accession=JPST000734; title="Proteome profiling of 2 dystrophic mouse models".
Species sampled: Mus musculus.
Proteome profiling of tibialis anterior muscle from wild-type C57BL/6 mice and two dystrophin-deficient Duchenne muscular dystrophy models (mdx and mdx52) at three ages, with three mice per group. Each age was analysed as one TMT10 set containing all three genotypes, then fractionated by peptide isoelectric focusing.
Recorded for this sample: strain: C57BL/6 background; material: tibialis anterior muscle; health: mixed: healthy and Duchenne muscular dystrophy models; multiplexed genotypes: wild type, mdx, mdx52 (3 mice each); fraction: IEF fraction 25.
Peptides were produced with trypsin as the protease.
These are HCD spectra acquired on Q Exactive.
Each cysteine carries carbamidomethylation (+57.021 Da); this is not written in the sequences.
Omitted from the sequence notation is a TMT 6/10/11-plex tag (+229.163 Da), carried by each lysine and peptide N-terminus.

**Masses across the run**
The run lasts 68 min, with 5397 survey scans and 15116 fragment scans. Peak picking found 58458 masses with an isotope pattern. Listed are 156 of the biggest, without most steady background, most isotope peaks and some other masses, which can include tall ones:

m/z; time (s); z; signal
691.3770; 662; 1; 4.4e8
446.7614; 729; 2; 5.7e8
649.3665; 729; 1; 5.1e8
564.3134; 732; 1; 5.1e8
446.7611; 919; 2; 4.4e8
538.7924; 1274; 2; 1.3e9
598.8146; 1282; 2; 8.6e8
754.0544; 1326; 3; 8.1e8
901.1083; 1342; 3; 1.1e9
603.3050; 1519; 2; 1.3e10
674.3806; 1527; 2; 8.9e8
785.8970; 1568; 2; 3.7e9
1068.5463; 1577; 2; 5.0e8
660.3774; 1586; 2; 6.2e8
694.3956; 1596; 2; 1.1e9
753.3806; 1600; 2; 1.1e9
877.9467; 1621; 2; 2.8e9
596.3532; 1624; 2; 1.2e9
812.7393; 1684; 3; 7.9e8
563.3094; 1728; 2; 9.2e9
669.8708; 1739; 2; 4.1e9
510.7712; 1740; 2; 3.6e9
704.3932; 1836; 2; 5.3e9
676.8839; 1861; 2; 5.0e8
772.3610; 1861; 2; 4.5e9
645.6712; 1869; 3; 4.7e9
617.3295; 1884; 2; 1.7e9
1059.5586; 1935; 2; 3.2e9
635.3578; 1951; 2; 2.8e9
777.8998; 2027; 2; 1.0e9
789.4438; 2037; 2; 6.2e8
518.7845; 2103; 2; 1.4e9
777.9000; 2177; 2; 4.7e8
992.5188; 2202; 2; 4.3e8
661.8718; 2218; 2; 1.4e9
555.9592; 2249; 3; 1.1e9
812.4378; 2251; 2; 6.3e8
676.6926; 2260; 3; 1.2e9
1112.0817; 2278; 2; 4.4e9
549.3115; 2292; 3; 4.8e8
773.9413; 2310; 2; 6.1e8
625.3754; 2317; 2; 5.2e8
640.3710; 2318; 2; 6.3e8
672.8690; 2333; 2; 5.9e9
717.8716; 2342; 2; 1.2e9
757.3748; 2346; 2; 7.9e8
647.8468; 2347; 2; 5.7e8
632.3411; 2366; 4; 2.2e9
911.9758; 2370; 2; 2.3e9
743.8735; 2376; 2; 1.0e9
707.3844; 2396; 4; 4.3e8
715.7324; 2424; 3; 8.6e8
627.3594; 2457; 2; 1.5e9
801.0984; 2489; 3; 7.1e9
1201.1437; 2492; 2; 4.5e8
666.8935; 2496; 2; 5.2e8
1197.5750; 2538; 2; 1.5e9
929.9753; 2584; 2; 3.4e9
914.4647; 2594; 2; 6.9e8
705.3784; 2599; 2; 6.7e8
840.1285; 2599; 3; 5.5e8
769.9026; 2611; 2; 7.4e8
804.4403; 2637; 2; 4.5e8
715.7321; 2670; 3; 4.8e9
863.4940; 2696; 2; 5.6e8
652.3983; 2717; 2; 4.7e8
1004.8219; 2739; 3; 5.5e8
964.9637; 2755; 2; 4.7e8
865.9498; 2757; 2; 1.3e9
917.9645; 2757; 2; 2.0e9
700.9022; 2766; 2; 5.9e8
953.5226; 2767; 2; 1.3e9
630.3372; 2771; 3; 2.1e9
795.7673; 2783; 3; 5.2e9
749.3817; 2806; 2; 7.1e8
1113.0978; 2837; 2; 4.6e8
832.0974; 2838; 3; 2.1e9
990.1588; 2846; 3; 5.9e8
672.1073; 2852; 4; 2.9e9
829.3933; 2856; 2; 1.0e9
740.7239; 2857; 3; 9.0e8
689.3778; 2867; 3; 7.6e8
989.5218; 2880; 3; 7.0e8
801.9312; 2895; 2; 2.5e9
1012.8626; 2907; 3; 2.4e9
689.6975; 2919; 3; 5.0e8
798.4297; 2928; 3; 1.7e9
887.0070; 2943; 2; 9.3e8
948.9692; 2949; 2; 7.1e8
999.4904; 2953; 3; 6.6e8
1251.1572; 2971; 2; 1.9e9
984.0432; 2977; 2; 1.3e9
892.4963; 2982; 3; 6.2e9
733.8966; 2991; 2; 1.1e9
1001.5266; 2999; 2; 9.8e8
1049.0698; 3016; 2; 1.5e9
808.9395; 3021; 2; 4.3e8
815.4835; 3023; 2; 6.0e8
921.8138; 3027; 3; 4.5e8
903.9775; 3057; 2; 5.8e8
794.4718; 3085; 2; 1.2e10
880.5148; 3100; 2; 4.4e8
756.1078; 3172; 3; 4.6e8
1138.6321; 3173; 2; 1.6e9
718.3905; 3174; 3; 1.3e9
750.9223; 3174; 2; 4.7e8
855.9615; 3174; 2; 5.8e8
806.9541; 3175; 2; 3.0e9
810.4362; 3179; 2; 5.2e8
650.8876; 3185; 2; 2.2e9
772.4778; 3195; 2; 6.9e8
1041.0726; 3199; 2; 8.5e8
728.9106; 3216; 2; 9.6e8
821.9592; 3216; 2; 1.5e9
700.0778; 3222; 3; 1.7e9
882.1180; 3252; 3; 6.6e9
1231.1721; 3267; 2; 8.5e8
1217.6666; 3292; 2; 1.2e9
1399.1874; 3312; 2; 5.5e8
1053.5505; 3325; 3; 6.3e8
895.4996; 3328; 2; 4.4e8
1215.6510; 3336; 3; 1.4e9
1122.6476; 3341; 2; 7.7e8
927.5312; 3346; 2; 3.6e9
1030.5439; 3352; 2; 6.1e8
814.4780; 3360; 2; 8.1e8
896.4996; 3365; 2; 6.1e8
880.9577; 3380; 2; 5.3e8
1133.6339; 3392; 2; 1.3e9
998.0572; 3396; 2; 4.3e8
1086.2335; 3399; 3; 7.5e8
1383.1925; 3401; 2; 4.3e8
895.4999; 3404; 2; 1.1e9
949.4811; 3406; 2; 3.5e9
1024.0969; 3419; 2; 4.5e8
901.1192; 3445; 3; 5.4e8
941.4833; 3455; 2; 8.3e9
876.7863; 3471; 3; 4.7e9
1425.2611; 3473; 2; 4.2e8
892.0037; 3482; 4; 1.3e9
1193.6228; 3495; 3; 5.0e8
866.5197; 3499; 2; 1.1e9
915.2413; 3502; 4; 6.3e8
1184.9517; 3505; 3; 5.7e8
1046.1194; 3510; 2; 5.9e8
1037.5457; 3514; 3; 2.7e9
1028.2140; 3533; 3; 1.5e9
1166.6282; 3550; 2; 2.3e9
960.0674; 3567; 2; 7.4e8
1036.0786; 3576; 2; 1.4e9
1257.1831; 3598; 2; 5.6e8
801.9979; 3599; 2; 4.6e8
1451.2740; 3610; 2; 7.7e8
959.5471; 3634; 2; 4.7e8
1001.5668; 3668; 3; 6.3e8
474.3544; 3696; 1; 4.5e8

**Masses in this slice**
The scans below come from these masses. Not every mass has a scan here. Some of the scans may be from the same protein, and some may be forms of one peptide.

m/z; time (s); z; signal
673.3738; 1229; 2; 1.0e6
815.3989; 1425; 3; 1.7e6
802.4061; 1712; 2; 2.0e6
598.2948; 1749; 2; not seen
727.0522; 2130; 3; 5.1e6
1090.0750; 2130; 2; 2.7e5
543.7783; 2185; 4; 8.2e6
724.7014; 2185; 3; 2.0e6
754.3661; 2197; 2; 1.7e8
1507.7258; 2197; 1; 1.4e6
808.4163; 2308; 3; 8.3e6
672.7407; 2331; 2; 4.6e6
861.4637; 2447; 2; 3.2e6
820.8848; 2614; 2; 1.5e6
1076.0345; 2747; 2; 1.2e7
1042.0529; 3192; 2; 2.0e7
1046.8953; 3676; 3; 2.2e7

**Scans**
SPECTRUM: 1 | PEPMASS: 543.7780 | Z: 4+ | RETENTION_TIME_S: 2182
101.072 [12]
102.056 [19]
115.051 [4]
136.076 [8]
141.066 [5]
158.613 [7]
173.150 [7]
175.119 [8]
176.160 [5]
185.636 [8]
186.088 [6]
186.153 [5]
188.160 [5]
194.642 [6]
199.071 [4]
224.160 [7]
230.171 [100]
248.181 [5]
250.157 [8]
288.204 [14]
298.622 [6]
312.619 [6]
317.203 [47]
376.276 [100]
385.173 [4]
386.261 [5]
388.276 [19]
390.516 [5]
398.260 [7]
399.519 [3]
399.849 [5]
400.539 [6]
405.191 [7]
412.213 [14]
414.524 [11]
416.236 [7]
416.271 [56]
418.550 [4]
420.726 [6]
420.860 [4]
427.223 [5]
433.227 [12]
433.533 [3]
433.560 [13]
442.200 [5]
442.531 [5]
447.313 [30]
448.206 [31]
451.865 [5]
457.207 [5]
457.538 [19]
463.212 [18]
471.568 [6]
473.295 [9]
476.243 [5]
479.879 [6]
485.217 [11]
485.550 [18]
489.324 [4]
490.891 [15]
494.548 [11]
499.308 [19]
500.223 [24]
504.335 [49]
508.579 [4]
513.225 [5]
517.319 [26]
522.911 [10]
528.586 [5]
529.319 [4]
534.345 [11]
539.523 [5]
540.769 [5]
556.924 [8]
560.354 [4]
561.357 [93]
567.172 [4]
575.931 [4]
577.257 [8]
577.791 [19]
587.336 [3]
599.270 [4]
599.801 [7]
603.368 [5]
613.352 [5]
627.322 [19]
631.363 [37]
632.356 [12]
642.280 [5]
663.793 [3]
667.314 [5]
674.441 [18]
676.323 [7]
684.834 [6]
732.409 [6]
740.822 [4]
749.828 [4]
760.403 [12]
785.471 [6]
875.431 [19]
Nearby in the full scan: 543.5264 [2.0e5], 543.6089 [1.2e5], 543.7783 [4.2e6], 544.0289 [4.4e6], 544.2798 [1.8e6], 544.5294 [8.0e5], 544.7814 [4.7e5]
Peak assignments: y1 = 376.28, y2 = 447.31, y2++ = 224.16, y3 = 504.34, y4 = 561.36, y5 = 674.44, y9++ = 599.80, b1 = 317.20, b2 = 416.27, b3 = 517.32, b4 = 631.36, b5 = 760.40, b6 = 875.43, y6-NH3 = 785.47, y7-H2O++ = 476.24, y8-NH3++ = 540.77, b2-H2O = 398.26, b3-H2O = 499.31, b4-H2O = 613.35, a2 = 388.28, a3 = 489.32, a4 = 603.37, a5 = 732.41, prec-NH3++++ = 539.52, int(GG) = 115.05, int(GGA) = 186.09, Imm-Q = 101.07, Imm-E = 102.06, whole tag = 230.17
Likeliest peptide: SVTNEDVTQEQLGGAK, carrying a calcium ion in place of two protons (+37.947 Da) at an undetermined site
Chance of being right: 90%

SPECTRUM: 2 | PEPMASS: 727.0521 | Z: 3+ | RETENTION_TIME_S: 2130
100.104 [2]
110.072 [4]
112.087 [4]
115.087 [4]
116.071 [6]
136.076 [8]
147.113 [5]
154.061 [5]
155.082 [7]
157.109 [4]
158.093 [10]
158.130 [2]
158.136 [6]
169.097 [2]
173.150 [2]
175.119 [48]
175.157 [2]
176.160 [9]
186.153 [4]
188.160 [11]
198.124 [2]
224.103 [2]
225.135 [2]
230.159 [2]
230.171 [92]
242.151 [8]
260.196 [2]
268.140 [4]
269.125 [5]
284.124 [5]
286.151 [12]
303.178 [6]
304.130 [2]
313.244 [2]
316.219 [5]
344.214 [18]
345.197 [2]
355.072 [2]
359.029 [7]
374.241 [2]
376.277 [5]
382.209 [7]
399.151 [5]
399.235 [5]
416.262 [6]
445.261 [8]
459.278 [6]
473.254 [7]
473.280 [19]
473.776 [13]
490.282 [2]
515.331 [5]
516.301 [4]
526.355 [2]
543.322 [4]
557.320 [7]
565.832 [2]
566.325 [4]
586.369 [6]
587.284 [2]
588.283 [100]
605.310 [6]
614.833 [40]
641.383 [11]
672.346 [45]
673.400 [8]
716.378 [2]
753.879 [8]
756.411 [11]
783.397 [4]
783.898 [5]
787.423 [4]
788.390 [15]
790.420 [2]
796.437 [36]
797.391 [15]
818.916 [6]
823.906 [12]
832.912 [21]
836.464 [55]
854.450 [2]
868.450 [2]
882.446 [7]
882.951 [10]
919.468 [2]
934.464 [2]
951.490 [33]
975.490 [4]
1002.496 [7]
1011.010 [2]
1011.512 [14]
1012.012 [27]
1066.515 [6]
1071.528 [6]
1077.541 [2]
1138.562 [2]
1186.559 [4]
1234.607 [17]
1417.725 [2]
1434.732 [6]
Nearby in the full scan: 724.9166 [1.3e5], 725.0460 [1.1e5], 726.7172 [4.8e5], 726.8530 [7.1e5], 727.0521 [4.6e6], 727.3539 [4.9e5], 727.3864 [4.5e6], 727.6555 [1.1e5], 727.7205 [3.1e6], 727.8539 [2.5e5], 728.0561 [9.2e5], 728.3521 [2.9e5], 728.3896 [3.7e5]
Peak assignments: y1 = 175.12, y2 = 303.18, y3 = 416.26, y4 = 515.33, y5 = 586.37, y6 = 673.40, y7 = 836.46, y8 = 951.49, y9 = 1066.52, y11 = 1234.61, y12++ = 796.44, b1 = 344.21, b2 = 473.25, b3 = 588.28, b6++ = 557.32, b7++ = 614.83, b8++ = 672.35, b9++ = 753.88, b10++ = 797.39, b11++ = 832.91, b12++ = 882.45, y1-H2O = 157.11, y1-NH3 = 158.09, y2-NH3 = 286.15, y3-NH3 = 399.24, y8-NH3 = 934.46, b10-H2O++ = 788.39, b11-H2O++ = 823.91, a1 = 316.22, a2 = 445.26, int(PA) = 169.10, int(LQ) = 242.15, int(PAD) = 284.12, int(PADD) = 399.15, int(KPA) = 526.36, int(DKPA) = 641.38, Imm-R-NH3 = 112.09, Imm-Y = 136.08, whole tag = 230.17, b12++ iso1 = 882.95
Likeliest peptide: NEDKPADDYSAVLQR
Chance of being right: 99%

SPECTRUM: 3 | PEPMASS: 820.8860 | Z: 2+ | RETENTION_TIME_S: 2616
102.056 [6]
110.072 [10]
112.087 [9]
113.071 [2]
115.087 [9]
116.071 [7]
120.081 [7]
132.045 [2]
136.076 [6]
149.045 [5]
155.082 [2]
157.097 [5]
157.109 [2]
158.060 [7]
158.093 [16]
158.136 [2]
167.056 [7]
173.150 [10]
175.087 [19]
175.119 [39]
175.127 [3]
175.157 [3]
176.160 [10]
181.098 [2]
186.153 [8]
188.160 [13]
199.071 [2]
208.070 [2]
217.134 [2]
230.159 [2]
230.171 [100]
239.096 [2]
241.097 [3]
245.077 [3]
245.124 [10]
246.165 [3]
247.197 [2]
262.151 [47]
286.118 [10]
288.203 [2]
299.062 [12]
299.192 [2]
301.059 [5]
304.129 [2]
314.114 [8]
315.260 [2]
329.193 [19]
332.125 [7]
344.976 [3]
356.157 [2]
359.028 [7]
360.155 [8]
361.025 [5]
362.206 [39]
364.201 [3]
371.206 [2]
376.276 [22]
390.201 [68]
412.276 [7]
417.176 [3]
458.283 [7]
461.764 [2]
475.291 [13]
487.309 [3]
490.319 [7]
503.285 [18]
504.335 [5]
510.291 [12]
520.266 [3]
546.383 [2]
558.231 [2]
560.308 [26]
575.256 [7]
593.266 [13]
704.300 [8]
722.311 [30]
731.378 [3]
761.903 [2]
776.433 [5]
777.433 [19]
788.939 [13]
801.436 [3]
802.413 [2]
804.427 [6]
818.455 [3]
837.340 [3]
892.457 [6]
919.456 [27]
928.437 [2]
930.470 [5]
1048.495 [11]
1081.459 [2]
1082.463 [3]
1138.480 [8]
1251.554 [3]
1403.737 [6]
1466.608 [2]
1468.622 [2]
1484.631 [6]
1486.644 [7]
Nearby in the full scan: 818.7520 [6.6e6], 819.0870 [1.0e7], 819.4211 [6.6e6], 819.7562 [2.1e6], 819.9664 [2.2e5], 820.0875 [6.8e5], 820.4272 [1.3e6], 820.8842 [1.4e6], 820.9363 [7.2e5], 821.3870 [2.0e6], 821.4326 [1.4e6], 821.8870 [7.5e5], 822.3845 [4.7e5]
Peak assignments: y1 = 175.12, y2 = 262.15, y4 = 593.27, y5 = 722.31, y6 = 837.34, y8 = 1081.46, y9 = 1138.48, y10 = 1251.55, b1 = 390.20, b2 = 503.29, b3 = 560.31, b5 = 804.43, b6 = 919.46, b7 = 1048.50, y1-H2O = 157.11, y1-NH3 = 158.09, y2-NH3 = 245.12, y4-H2O = 575.26, y5-H2O = 704.30, a1 = 362.21, a2 = 475.29, a5 = 776.43, int(GP) = 155.08, int(DE) = 245.08, int(EW[Oxidation]-CO) = 304.13, int(EW[Oxidation]-H2O) = 314.11, int(EW[Oxidation]) = 332.13, int(PFD) = 360.16, int(GPFD) = 417.18, Imm-E = 102.06, Imm-R-NH3 = 112.09, Imm-F = 120.08, whole tag = 230.17, y8 iso1 = 1082.46
Likeliest peptide: CLGPFDEW[Oxidation]ESR
Chance of being right: 75%

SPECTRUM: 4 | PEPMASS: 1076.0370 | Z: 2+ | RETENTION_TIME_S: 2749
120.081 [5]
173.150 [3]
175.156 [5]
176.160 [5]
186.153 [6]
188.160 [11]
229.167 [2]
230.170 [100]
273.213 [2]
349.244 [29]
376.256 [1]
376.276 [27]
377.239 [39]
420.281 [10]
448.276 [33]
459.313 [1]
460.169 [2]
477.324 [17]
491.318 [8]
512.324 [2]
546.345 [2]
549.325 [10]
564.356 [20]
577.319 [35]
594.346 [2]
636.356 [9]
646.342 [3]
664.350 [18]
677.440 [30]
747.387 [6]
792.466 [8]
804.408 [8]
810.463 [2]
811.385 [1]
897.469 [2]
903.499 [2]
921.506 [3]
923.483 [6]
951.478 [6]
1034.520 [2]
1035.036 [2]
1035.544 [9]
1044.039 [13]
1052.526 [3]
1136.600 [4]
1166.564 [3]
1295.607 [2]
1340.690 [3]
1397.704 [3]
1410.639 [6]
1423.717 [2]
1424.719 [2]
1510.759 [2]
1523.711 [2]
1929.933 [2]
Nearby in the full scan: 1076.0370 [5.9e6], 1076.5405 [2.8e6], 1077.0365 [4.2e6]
Peak assignments: y1 = 376.28, y2 = 477.32, y3 = 564.36, y4 = 677.44, y5 = 792.47, y6 = 921.51, y7 = 1035.54, y8 = 1136.60, y10 = 1340.69, b1 = 377.24, b2 = 448.28, b3 = 577.32, b4 = 664.35, b5 = 811.39, y2-H2O = 459.31, y3-H2O = 546.35, y6-H2O = 903.50, y12-CH4SO = 1510.76, b4-H2O = 646.34, b5-CH4SO = 747.39, b6-CH4SO = 804.41, b7-CH4SO = 951.48, b8-CH4SO = 1052.53, b9-CH4SO = 1166.56, b10-CH4SO = 1295.61, b11-CH4SO = 1410.64, a1 = 349.24, a2 = 420.28, a3 = 549.33, a4 = 636.36, prec-CH4SO++ = 1044.04, int(TNED) = 460.17, Imm-F = 120.08, whole tag = 230.17
Likeliest peptide: FAESM[Oxidation]GFTNEDLSTK
Chance of being right: 99%

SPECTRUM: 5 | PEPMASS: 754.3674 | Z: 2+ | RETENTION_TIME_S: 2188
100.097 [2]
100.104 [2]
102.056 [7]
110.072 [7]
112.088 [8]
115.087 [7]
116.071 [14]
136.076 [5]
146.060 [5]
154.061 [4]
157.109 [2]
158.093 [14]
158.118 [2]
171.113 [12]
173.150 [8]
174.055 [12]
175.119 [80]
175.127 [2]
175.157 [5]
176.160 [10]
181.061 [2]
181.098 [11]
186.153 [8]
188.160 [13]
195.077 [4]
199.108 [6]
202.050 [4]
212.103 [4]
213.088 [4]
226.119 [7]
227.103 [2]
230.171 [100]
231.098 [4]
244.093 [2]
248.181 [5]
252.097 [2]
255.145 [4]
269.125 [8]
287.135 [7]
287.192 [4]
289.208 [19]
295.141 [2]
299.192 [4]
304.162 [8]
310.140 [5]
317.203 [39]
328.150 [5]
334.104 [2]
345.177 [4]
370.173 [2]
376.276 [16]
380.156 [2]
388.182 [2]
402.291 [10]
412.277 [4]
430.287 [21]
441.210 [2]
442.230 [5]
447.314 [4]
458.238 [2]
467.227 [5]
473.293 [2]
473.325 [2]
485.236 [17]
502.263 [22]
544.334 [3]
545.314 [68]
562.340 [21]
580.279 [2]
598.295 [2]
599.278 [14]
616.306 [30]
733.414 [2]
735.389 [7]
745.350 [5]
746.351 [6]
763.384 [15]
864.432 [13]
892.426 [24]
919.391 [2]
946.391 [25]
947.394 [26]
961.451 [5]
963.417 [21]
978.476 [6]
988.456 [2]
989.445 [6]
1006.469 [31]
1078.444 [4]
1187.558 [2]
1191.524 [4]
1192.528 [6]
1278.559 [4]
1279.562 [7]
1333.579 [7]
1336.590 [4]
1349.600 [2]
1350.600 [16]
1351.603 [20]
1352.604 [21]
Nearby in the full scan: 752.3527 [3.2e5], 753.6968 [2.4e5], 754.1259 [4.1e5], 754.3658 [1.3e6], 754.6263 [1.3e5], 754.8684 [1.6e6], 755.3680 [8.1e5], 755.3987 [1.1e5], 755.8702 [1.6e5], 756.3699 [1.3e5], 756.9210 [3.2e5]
Peak assignments: y1 = 175.12, y2 = 304.16, y4 = 502.26, y5 = 616.31, y6 = 745.35, y7 = 963.42, y8 = 1078.44, y9 = 1191.52, b1 = 317.20, b2 = 430.29, b3 = 545.31, b4 = 763.38, b5 = 892.43, b6 = 1006.47, y1-H2O = 157.11, y1-NH3 = 158.09, y2-NH3 = 287.14, y3-NH3 = 388.18, y4-NH3 = 485.24, y5-H2O = 598.30, y5-NH3 = 599.28, y7-NH3 = 946.39, b2-H2O = 412.28, b6-H2O = 988.46, b6-NH3 = 989.45, a1 = 289.21, a2 = 402.29, a4 = 735.39, a5 = 864.43, a6 = 978.48, int(PT-CO) = 171.11, int(PT-H2O) = 181.10, int(PT) = 199.11, int(NP) = 212.10, int(TE-H2O) = 213.09, int(TE) = 231.10, int(EN) = 244.09, int(PTE-H2O) = 310.14, int(PTE) = 328.15, int(DW[Dioxidation]) = 334.10, Imm-E = 102.06, Imm-R-NH3 = 112.09, whole tag = 230.17, y7-NH3 iso1 = 947.39
Likeliest peptide: SLDW[Dioxidation]ENPTER
Chance of being right: 90%

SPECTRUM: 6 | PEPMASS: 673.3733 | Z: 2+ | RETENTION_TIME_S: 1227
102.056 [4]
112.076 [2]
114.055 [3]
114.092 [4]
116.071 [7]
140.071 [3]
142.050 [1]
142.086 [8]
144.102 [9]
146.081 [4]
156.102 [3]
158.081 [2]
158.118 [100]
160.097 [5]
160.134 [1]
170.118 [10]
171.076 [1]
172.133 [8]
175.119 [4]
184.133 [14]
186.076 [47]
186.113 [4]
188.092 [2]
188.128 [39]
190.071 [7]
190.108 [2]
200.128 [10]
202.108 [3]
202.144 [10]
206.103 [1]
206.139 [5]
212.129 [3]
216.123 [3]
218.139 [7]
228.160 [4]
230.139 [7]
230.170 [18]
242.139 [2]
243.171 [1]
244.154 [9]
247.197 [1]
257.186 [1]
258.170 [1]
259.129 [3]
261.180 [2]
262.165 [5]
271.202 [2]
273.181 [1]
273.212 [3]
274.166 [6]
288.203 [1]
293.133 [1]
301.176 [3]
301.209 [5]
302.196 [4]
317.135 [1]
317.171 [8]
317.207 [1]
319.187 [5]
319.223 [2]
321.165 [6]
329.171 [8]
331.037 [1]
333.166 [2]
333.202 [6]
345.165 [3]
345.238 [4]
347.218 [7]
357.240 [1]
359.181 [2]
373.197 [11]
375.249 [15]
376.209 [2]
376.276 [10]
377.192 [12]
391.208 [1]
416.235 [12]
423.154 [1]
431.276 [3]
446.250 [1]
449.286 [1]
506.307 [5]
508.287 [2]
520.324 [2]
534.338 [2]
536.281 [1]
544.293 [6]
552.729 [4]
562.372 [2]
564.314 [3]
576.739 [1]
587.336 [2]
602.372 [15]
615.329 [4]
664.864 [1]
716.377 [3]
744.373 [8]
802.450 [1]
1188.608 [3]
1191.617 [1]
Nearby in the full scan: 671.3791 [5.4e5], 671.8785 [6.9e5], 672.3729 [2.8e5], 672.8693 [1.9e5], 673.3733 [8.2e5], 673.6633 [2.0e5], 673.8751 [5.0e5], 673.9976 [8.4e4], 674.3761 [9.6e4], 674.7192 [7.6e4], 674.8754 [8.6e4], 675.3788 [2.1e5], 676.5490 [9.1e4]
Peak assignments: y1 = 376.28, y3 = 602.37, y5 = 802.45, b1 = 301.21, b2 = 416.24, b3 = 544.29, b4 = 615.33, b5 = 744.37, a1 = 273.21, a4 = 587.34, a5 = 716.38, prec-NH3++ = 664.86, Imm-E = 102.06, whole tag = 230.17
Likeliest peptide: ADQAEPEK
Chance of being right: 45%

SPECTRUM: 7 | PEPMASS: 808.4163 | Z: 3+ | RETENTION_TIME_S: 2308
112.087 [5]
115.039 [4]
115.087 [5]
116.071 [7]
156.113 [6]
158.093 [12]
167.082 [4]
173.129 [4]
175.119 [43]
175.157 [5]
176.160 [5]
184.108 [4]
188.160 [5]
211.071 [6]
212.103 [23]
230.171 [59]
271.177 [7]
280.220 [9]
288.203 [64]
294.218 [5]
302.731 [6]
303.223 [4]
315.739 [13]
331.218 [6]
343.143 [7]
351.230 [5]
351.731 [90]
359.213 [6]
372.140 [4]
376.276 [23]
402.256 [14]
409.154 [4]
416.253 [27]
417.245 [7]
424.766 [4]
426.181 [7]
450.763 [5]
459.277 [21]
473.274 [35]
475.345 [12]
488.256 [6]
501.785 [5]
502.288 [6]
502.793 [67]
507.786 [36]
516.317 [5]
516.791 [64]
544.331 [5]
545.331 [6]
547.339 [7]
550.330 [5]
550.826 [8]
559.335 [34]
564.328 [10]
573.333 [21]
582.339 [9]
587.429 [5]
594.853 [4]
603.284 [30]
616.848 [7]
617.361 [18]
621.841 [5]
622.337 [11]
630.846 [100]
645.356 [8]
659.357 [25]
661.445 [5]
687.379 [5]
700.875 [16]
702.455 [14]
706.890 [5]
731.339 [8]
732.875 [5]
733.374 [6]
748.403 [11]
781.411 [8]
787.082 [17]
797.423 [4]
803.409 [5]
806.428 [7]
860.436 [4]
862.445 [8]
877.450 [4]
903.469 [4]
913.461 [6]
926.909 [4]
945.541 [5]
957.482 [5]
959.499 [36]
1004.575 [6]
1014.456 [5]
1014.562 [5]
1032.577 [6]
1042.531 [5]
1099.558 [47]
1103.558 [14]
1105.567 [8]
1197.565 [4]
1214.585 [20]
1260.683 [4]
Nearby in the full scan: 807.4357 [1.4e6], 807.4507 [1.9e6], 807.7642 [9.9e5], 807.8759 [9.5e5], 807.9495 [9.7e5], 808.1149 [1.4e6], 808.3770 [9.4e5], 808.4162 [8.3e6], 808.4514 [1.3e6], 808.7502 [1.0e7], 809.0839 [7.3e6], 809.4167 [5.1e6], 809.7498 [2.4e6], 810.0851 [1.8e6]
Peak assignments: y1 = 175.12, y2 = 288.20, y3 = 417.25, y4 = 516.32, y5 = 617.36, y6 = 748.40, y7 = 862.45, y8 = 959.50, b1 = 587.43, b1++ = 294.22, b2 = 702.46, b2++ = 351.73, b3++ = 416.25, b4 = 945.54, b4++ = 473.27, b5 = 1032.58, b5++ = 516.79, b6++ = 573.33, b7 = 1260.68, b7++ = 630.85, b8++ = 659.36, b9++ = 732.88, y1-NH3 = 158.09, y2-NH3 = 271.18, y9-CH4SO = 1042.53, y10-CH4SO = 1099.56, y11-CH4SO = 1214.59, y13-NH3++ = 731.34, b5-H2O = 1014.56, b5-H2O++ = 507.79, b6-H2O++ = 564.33, b7-H2O++ = 621.84, b7-NH3++ = 622.34, a5 = 1004.58, prec-CH4SO+++ = 787.08, int(PN-CO) = 184.11, int(PN) = 212.10, int(PNM) = 343.14, Imm-R-NH3 = 112.09, whole tag = 230.17, b9++ iso1 = 733.37
Likeliest peptide: KDENSIN[Deamidated]GM[Oxidation]PNMTVELR
Chance of being right: 99%

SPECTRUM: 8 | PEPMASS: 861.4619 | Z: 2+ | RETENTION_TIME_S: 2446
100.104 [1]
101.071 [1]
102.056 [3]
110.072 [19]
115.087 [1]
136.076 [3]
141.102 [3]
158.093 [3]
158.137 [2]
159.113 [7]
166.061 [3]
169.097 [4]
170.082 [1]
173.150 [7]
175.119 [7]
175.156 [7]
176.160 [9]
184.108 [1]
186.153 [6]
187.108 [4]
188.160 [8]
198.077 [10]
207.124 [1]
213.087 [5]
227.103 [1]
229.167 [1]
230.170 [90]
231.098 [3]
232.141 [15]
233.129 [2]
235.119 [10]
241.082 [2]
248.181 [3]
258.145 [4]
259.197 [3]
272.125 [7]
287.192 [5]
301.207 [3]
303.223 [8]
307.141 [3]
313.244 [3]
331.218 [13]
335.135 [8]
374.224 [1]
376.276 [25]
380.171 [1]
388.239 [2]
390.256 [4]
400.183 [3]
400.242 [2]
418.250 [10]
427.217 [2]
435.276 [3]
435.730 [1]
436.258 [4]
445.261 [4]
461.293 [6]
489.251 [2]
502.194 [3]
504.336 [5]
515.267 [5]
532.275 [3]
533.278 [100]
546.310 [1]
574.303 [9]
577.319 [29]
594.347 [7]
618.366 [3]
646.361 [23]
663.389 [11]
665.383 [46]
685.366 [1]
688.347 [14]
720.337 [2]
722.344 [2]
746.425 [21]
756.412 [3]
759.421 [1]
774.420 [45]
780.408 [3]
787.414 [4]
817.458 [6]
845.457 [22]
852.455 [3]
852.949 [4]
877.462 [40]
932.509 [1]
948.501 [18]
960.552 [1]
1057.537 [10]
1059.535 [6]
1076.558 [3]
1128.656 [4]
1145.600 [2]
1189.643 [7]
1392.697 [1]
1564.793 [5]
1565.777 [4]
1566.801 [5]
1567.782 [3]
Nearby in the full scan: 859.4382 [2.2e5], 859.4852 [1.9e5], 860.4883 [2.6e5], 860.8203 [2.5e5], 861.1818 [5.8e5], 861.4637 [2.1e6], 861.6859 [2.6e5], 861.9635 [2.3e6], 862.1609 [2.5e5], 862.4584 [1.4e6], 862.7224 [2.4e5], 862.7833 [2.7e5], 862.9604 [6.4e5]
Peak assignments: y1 = 376.28, y2 = 594.35, y3 = 665.38, y4 = 780.41, y5 = 877.46, y6 = 948.50, y7 = 1076.56, y8 = 1189.64, b1 = 331.22, b2 = 418.25, b3 = 533.28, b4 = 646.36, b5 = 774.42, b6 = 845.46, b8 = 1057.54, y2-NH3 = 577.32, y7-NH3 = 1059.54, b2-H2O = 400.24, b3-H2O = 515.27, b5-H2O = 756.41, a1 = 303.22, a2 = 390.26, a4 = 618.37, a5 = 746.43, a6 = 817.46, prec-H2O++ = 852.46, prec-NH3++ = 852.95, int(AP-CO) = 141.10, int(AP) = 169.10, int(PD) = 213.09, int(PDAW[Dioxidation]) = 502.19, Imm-Q = 101.07, whole tag = 230.17
Likeliest peptide: TSDLQAPDAW[Dioxidation]K
Chance of being right: 90%

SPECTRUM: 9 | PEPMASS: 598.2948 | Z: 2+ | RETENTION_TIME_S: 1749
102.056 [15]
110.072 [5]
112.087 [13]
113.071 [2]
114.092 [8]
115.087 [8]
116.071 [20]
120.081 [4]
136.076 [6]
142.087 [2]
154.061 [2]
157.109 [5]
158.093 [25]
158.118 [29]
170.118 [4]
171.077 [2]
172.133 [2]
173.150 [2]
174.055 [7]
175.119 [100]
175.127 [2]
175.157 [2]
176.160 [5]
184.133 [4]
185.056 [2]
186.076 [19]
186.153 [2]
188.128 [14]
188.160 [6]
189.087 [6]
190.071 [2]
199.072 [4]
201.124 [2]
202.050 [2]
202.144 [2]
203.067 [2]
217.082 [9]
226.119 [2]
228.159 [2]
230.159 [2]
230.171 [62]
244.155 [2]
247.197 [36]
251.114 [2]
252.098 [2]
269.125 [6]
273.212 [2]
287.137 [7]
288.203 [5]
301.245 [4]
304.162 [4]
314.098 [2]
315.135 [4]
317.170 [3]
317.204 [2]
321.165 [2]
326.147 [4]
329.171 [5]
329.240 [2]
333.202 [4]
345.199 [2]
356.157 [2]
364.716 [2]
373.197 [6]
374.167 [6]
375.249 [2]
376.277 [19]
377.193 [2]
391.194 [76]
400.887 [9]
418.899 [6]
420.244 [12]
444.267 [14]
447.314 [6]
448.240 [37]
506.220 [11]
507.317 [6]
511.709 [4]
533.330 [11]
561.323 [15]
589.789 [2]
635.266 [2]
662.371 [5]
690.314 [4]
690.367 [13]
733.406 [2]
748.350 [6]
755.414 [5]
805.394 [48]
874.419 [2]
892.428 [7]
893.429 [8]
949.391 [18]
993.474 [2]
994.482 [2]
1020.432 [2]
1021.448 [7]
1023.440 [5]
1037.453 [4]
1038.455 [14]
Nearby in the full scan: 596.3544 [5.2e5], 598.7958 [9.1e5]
Peak assignments: y1 = 175.12, y2 = 304.16, y3 = 391.19, y4 = 506.22, y5 = 635.27, y6 = 748.35, b1 = 448.24, b2 = 561.32, b3 = 690.37, b4 = 805.39, b5 = 892.43, y1-H2O = 157.11, y1-NH3 = 158.09, y2-NH3 = 287.14, y3-NH3 = 374.17, b5-H2O = 874.42, a1 = 420.24, a2 = 533.33, a3 = 662.37, int(DS-H2O) = 185.06, int(SE-CO) = 189.09, int(SE-H2O) = 199.07, int(DS) = 203.07, int(SE) = 217.08, Imm-E = 102.06, Imm-R-NH3 = 112.09, whole tag = 230.17, b5 iso1 = 893.43
Likeliest peptide: W[Dioxidation]LEDSER
Chance of being right: 90%

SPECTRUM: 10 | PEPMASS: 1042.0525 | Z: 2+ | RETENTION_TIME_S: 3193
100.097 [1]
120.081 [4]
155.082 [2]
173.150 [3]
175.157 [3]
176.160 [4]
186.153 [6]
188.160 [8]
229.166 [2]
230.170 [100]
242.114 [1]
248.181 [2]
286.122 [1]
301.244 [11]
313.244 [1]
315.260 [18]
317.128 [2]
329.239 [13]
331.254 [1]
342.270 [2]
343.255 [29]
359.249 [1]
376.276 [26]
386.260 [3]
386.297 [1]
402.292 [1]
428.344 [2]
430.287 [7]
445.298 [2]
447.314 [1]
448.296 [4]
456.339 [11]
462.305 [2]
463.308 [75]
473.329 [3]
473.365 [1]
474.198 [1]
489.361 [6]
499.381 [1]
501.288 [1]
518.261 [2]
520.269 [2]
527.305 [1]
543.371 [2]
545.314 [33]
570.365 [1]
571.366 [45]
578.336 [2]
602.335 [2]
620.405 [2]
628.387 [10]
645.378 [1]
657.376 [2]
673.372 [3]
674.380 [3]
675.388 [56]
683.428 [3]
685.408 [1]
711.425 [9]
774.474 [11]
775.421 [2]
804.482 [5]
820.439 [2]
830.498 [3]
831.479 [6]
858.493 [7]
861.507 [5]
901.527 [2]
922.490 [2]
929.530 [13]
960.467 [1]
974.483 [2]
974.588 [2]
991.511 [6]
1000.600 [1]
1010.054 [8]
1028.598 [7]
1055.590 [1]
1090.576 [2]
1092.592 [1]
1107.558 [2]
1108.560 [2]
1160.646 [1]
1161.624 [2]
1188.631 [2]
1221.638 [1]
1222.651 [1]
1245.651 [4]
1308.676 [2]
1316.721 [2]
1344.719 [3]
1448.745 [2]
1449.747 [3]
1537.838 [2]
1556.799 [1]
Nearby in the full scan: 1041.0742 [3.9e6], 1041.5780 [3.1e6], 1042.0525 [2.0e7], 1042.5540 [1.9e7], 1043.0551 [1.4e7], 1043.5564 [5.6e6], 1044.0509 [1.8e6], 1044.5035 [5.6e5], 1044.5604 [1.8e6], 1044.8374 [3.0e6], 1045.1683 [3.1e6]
Peak assignments: y1 = 376.28, y2 = 463.31, y3 = 578.34, y4 = 675.39, y6 = 831.48, y7 = 991.51, y8 = 1090.58, y9 = 1161.62, y10 = 1308.68, b1 = 343.26, b2 = 456.34, b3 = 571.37, b4 = 628.39, b5 = 775.42, b6 = 922.49, b8 = 1092.59, y1-NH3 = 359.25, y2-H2O = 445.30, y4-H2O = 657.38, y7-NH3 = 974.48, y12-CH4SO = 1448.75, b5-CH4SO = 711.43, b6-CH4SO = 858.49, b7-CH4SO = 929.53, b8-CH4SO = 1028.60, b9-CH4SO = 1188.63, b10-CH4SO = 1245.65, b11-CH4SO = 1344.72, b13-CH4SO = 1556.80, a1 = 315.26, a2 = 428.34, a3 = 543.37, prec-CH4SO++ = 1010.05, int(VCG) = 317.13, Imm-F = 120.08, whole tag = 230.17, y12-CH4SO iso1 = 1449.75
Likeliest peptide: ILDGM[Oxidation]FAVCGVPDSK
Chance of being right: 99%

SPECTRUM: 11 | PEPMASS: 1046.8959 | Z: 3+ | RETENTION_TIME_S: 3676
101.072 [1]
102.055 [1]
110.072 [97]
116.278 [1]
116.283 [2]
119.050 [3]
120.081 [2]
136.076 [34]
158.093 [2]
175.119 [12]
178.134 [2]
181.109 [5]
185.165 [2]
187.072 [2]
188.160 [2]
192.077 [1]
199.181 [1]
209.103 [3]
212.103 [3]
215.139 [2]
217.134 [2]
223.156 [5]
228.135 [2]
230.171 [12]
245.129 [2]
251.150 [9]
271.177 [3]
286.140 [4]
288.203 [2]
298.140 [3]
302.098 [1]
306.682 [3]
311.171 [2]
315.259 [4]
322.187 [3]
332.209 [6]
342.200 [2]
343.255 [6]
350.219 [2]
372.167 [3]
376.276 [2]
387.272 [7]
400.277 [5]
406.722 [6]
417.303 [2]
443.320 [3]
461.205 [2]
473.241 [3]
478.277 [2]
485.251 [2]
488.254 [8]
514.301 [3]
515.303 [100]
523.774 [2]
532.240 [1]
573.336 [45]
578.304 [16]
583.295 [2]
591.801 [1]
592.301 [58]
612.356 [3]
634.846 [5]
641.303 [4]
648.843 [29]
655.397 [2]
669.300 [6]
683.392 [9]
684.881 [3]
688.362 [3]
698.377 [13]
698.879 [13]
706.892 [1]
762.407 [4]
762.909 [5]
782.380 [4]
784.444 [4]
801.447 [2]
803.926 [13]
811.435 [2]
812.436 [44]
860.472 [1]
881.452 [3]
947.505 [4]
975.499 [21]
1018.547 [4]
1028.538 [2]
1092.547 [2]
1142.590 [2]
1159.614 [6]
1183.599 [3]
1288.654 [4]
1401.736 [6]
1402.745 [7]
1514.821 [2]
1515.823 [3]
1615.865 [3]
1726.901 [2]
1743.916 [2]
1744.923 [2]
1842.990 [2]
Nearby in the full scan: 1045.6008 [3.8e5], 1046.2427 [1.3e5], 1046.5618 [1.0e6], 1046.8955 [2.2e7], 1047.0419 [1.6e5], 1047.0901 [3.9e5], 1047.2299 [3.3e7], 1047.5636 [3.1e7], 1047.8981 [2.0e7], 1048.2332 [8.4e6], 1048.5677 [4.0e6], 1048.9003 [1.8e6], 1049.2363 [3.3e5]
Peak assignments: y1 = 175.12, y2 = 288.20, y3 = 387.27, y5 = 573.34, y6 = 688.36, y7 = 801.45, y10 = 1159.61, y11 = 1288.65, y12 = 1401.74, y13 = 1514.82, y14 = 1615.87, y15 = 1743.92, y16 = 1842.99, b1 = 343.26, b2 = 400.28, b3 = 515.30, b4 = 612.36, b5 = 683.39, b6 = 812.44, b7 = 975.50, b9 = 1183.60, b9++ = 592.30, b10++ = 648.84, b11++ = 698.38, b12++ = 762.41, y1-NH3 = 158.09, y2-NH3 = 271.18, y10-NH3 = 1142.59, y15-NH3 = 1726.90, b9-H2O++ = 583.30, b13-H2O++ = 803.93, b14-H2O++ = 860.47, a1 = 315.26, a5 = 655.40, a6 = 784.44, a7 = 947.51, int(AH-CO) = 181.11, int(GE) = 187.07, int(AH) = 209.10, int(NP) = 212.10, int(TI) = 215.14, int(PF-CO) = 217.13, int(HL-CO) = 223.16, int(VQ) = 228.14, int(PF) = 245.13, int(HL) = 251.15, int(LN[Deamidated]G) = 286.14, int(PAE) = 298.14, int(N[Deamidated]GE) = 302.10, int(AHL) = 322.19, int(EVI) = 342.20, int(HLV) = 350.22, int(YAH) = 372.17, int(PAEY) = 461.21, int(PFLN[Deamidated]) = 473.24, int(HLVQ) = 478.28, int(YAHL) = 485.25, int(PAEYA) = 532.24, int(PAEYAH) = 669.30, Imm-Q = 101.07, Imm-E = 102.06, Imm-H = 110.07, Imm-F = 120.08, Imm-Y = 136.08, whole tag = 230.17, b11++ iso1 = 698.88, b12++ iso1 = 762.91, y12 iso1 = 1402.75, y13 iso1 = 1515.82, y15 iso1 = 1744.92
Likeliest peptide: LGDPAEYAHLVQTIIENPFLN[Deamidated]GEVIR
Chance of being right: 99%

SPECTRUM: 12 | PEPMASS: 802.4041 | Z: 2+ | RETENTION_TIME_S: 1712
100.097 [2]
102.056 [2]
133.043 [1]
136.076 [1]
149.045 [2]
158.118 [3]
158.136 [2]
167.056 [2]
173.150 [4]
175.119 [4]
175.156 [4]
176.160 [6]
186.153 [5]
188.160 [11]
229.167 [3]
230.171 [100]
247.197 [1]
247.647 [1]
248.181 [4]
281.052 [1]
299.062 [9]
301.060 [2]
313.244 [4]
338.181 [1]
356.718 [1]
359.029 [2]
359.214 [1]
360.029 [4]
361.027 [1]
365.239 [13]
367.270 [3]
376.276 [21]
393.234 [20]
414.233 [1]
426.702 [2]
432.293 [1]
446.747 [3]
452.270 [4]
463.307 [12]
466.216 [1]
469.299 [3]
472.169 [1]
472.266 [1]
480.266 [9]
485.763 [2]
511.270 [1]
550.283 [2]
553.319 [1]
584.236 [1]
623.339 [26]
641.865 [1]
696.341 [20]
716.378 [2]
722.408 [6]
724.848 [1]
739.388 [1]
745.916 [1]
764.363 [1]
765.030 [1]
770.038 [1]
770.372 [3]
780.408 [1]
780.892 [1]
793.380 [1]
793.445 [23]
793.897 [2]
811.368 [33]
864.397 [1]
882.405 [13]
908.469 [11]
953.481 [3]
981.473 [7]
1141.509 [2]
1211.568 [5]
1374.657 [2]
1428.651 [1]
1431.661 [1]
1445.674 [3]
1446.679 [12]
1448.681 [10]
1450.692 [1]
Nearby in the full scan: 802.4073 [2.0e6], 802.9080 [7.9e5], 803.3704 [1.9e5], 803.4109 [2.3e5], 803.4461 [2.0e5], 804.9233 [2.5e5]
Peak assignments: y1 = 376.28, y2 = 463.31, y3 = 623.34, y4 = 722.41, y5 = 793.45, y6 = 908.47, y9 = 1211.57, b1 = 393.23, b2 = 480.27, b4 = 696.34, b5 = 811.37, b6 = 882.41, b7 = 981.47, b8 = 1141.51, b6-H2O = 864.40, a1 = 365.24, a2 = 452.27, a3 = 553.32, a7 = 953.48, prec-NH3++ = 793.90, Imm-C(cam) = 133.04, Imm-Y = 136.08, whole tag = 230.17
Likeliest peptide: YSTDDAVCSK
Chance of being right: 99%

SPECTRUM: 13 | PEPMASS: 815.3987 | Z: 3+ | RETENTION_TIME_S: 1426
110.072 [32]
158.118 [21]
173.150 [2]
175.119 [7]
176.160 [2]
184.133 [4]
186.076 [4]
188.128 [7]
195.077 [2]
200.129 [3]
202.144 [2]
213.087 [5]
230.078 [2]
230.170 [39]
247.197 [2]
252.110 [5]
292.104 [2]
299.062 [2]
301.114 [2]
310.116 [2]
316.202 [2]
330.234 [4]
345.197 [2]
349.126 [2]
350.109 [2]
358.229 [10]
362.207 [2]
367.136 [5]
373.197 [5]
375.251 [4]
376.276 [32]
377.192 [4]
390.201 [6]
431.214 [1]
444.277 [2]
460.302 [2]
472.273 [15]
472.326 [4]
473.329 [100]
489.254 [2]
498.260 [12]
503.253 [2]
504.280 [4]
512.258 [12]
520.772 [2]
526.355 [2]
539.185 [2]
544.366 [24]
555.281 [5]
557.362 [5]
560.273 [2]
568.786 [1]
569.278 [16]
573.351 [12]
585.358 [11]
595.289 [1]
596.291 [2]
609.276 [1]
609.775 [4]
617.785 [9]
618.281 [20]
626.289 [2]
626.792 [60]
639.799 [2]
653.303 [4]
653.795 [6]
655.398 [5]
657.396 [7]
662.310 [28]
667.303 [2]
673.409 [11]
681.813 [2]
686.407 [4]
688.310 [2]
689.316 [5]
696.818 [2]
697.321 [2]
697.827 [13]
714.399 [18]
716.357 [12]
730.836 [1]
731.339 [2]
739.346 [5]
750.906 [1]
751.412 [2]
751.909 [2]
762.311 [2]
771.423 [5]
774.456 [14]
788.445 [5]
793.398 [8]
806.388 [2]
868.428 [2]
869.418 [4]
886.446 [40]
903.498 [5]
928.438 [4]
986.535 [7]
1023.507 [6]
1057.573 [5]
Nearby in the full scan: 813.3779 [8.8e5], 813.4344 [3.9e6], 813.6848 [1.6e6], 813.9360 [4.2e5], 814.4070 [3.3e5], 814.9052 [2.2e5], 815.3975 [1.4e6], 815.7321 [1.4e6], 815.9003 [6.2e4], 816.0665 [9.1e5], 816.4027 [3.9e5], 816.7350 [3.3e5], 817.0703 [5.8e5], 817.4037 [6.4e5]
Peak assignments: y1 = 376.28, y2 = 473.33, y3 = 544.37, y4 = 673.41, y5 = 774.46, y6 = 903.50, b1 = 358.23, b2 = 472.27, b3 = 585.36, b4 = 714.40, b5 = 771.42, b6 = 886.45, b7 = 1023.51, b7++ = 512.26, b8++ = 569.28, b9++ = 626.79, b10++ = 662.31, b11++ = 697.83, y3-H2O = 526.36, y4-H2O = 655.40, y7-CH4SO = 986.54, y8-CH4SO = 1057.57, b6-NH3 = 869.42, b7-H2O++ = 503.25, b8-H2O++ = 560.27, b9-H2O++ = 617.79, b9-NH3++ = 618.28, b10-H2O++ = 653.30, b10-NH3++ = 653.80, b11-NH3++ = 689.32, a1 = 330.23, a2 = 444.28, a3 = 557.36, a4 = 686.41, int(ND) = 230.08, int(HN) = 252.11, int(NDA) = 301.11, int(GDH) = 310.12, int(DHN) = 367.14, Imm-H = 110.07, whole tag = 230.17
Likeliest peptide: QNLEGDHNDAAM[Oxidation]ETEAPK
Chance of being right: 99%

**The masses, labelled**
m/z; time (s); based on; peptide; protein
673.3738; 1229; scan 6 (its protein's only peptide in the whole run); ADQAEPEK (only a guess); Slc30a1, if the peptide is right (rests on one peptide)
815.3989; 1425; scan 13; QNLEGDHNDAAM[Oxidation]ETEAPK; Hspa4l
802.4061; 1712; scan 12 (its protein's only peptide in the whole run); YSTDDAVCSK; Nup155 (rests on one peptide)
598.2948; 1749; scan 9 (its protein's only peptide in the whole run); W[Dioxidation]LEDSER; Lrrfip2 (rests on one peptide)
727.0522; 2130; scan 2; NEDKPADDYSAVLQR; Srl
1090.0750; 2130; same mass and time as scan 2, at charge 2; NEDKPADDYSAVLQR; Srl
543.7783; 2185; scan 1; SVTNEDVTQEQLGGAK plus a calcium ion in place of two protons (+37.947 Da), site not determined; Pccb
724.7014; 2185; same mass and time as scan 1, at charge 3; SVTNEDVTQEQLGGAK, carrying a calcium ion in place of two protons (+37.947 Da) at an undetermined site; Pccb
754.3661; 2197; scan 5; SLDW[Dioxidation]ENPTER; Agl
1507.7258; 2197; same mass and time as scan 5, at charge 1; SLDW[Dioxidation]ENPTER; Agl
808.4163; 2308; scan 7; KDENSIN[Deamidated]GM[Oxidation]PNMTVELR; Agl
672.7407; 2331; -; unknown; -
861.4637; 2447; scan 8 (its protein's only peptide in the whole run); TSDLQAPDAW[Dioxidation]K; Perm1 (rests on one peptide)
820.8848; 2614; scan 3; CLGPFDEW[Oxidation]ESR (uncertain); Agl, if the peptide is right
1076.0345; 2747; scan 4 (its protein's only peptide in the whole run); FAESM[Oxidation]GFTNEDLSTK; Aga (rests on one peptide)
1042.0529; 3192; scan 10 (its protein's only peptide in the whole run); ILDGM[Oxidation]FAVCGVPDSK; Hars1 (rests on one peptide)
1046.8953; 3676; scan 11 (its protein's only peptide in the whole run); LGDPAEYAHLVQTIIENPFLN[Deamidated]GEVIR; Hsd17b10 (rests on one peptide)

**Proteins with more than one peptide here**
- Scans 5 and 7: 2 peptides of Glycogen debranching enzyme (Agl, F8VPN4). These scans cover residues 64-73 and 791-807 of its 1532 residues. Scan 3 may belong here too.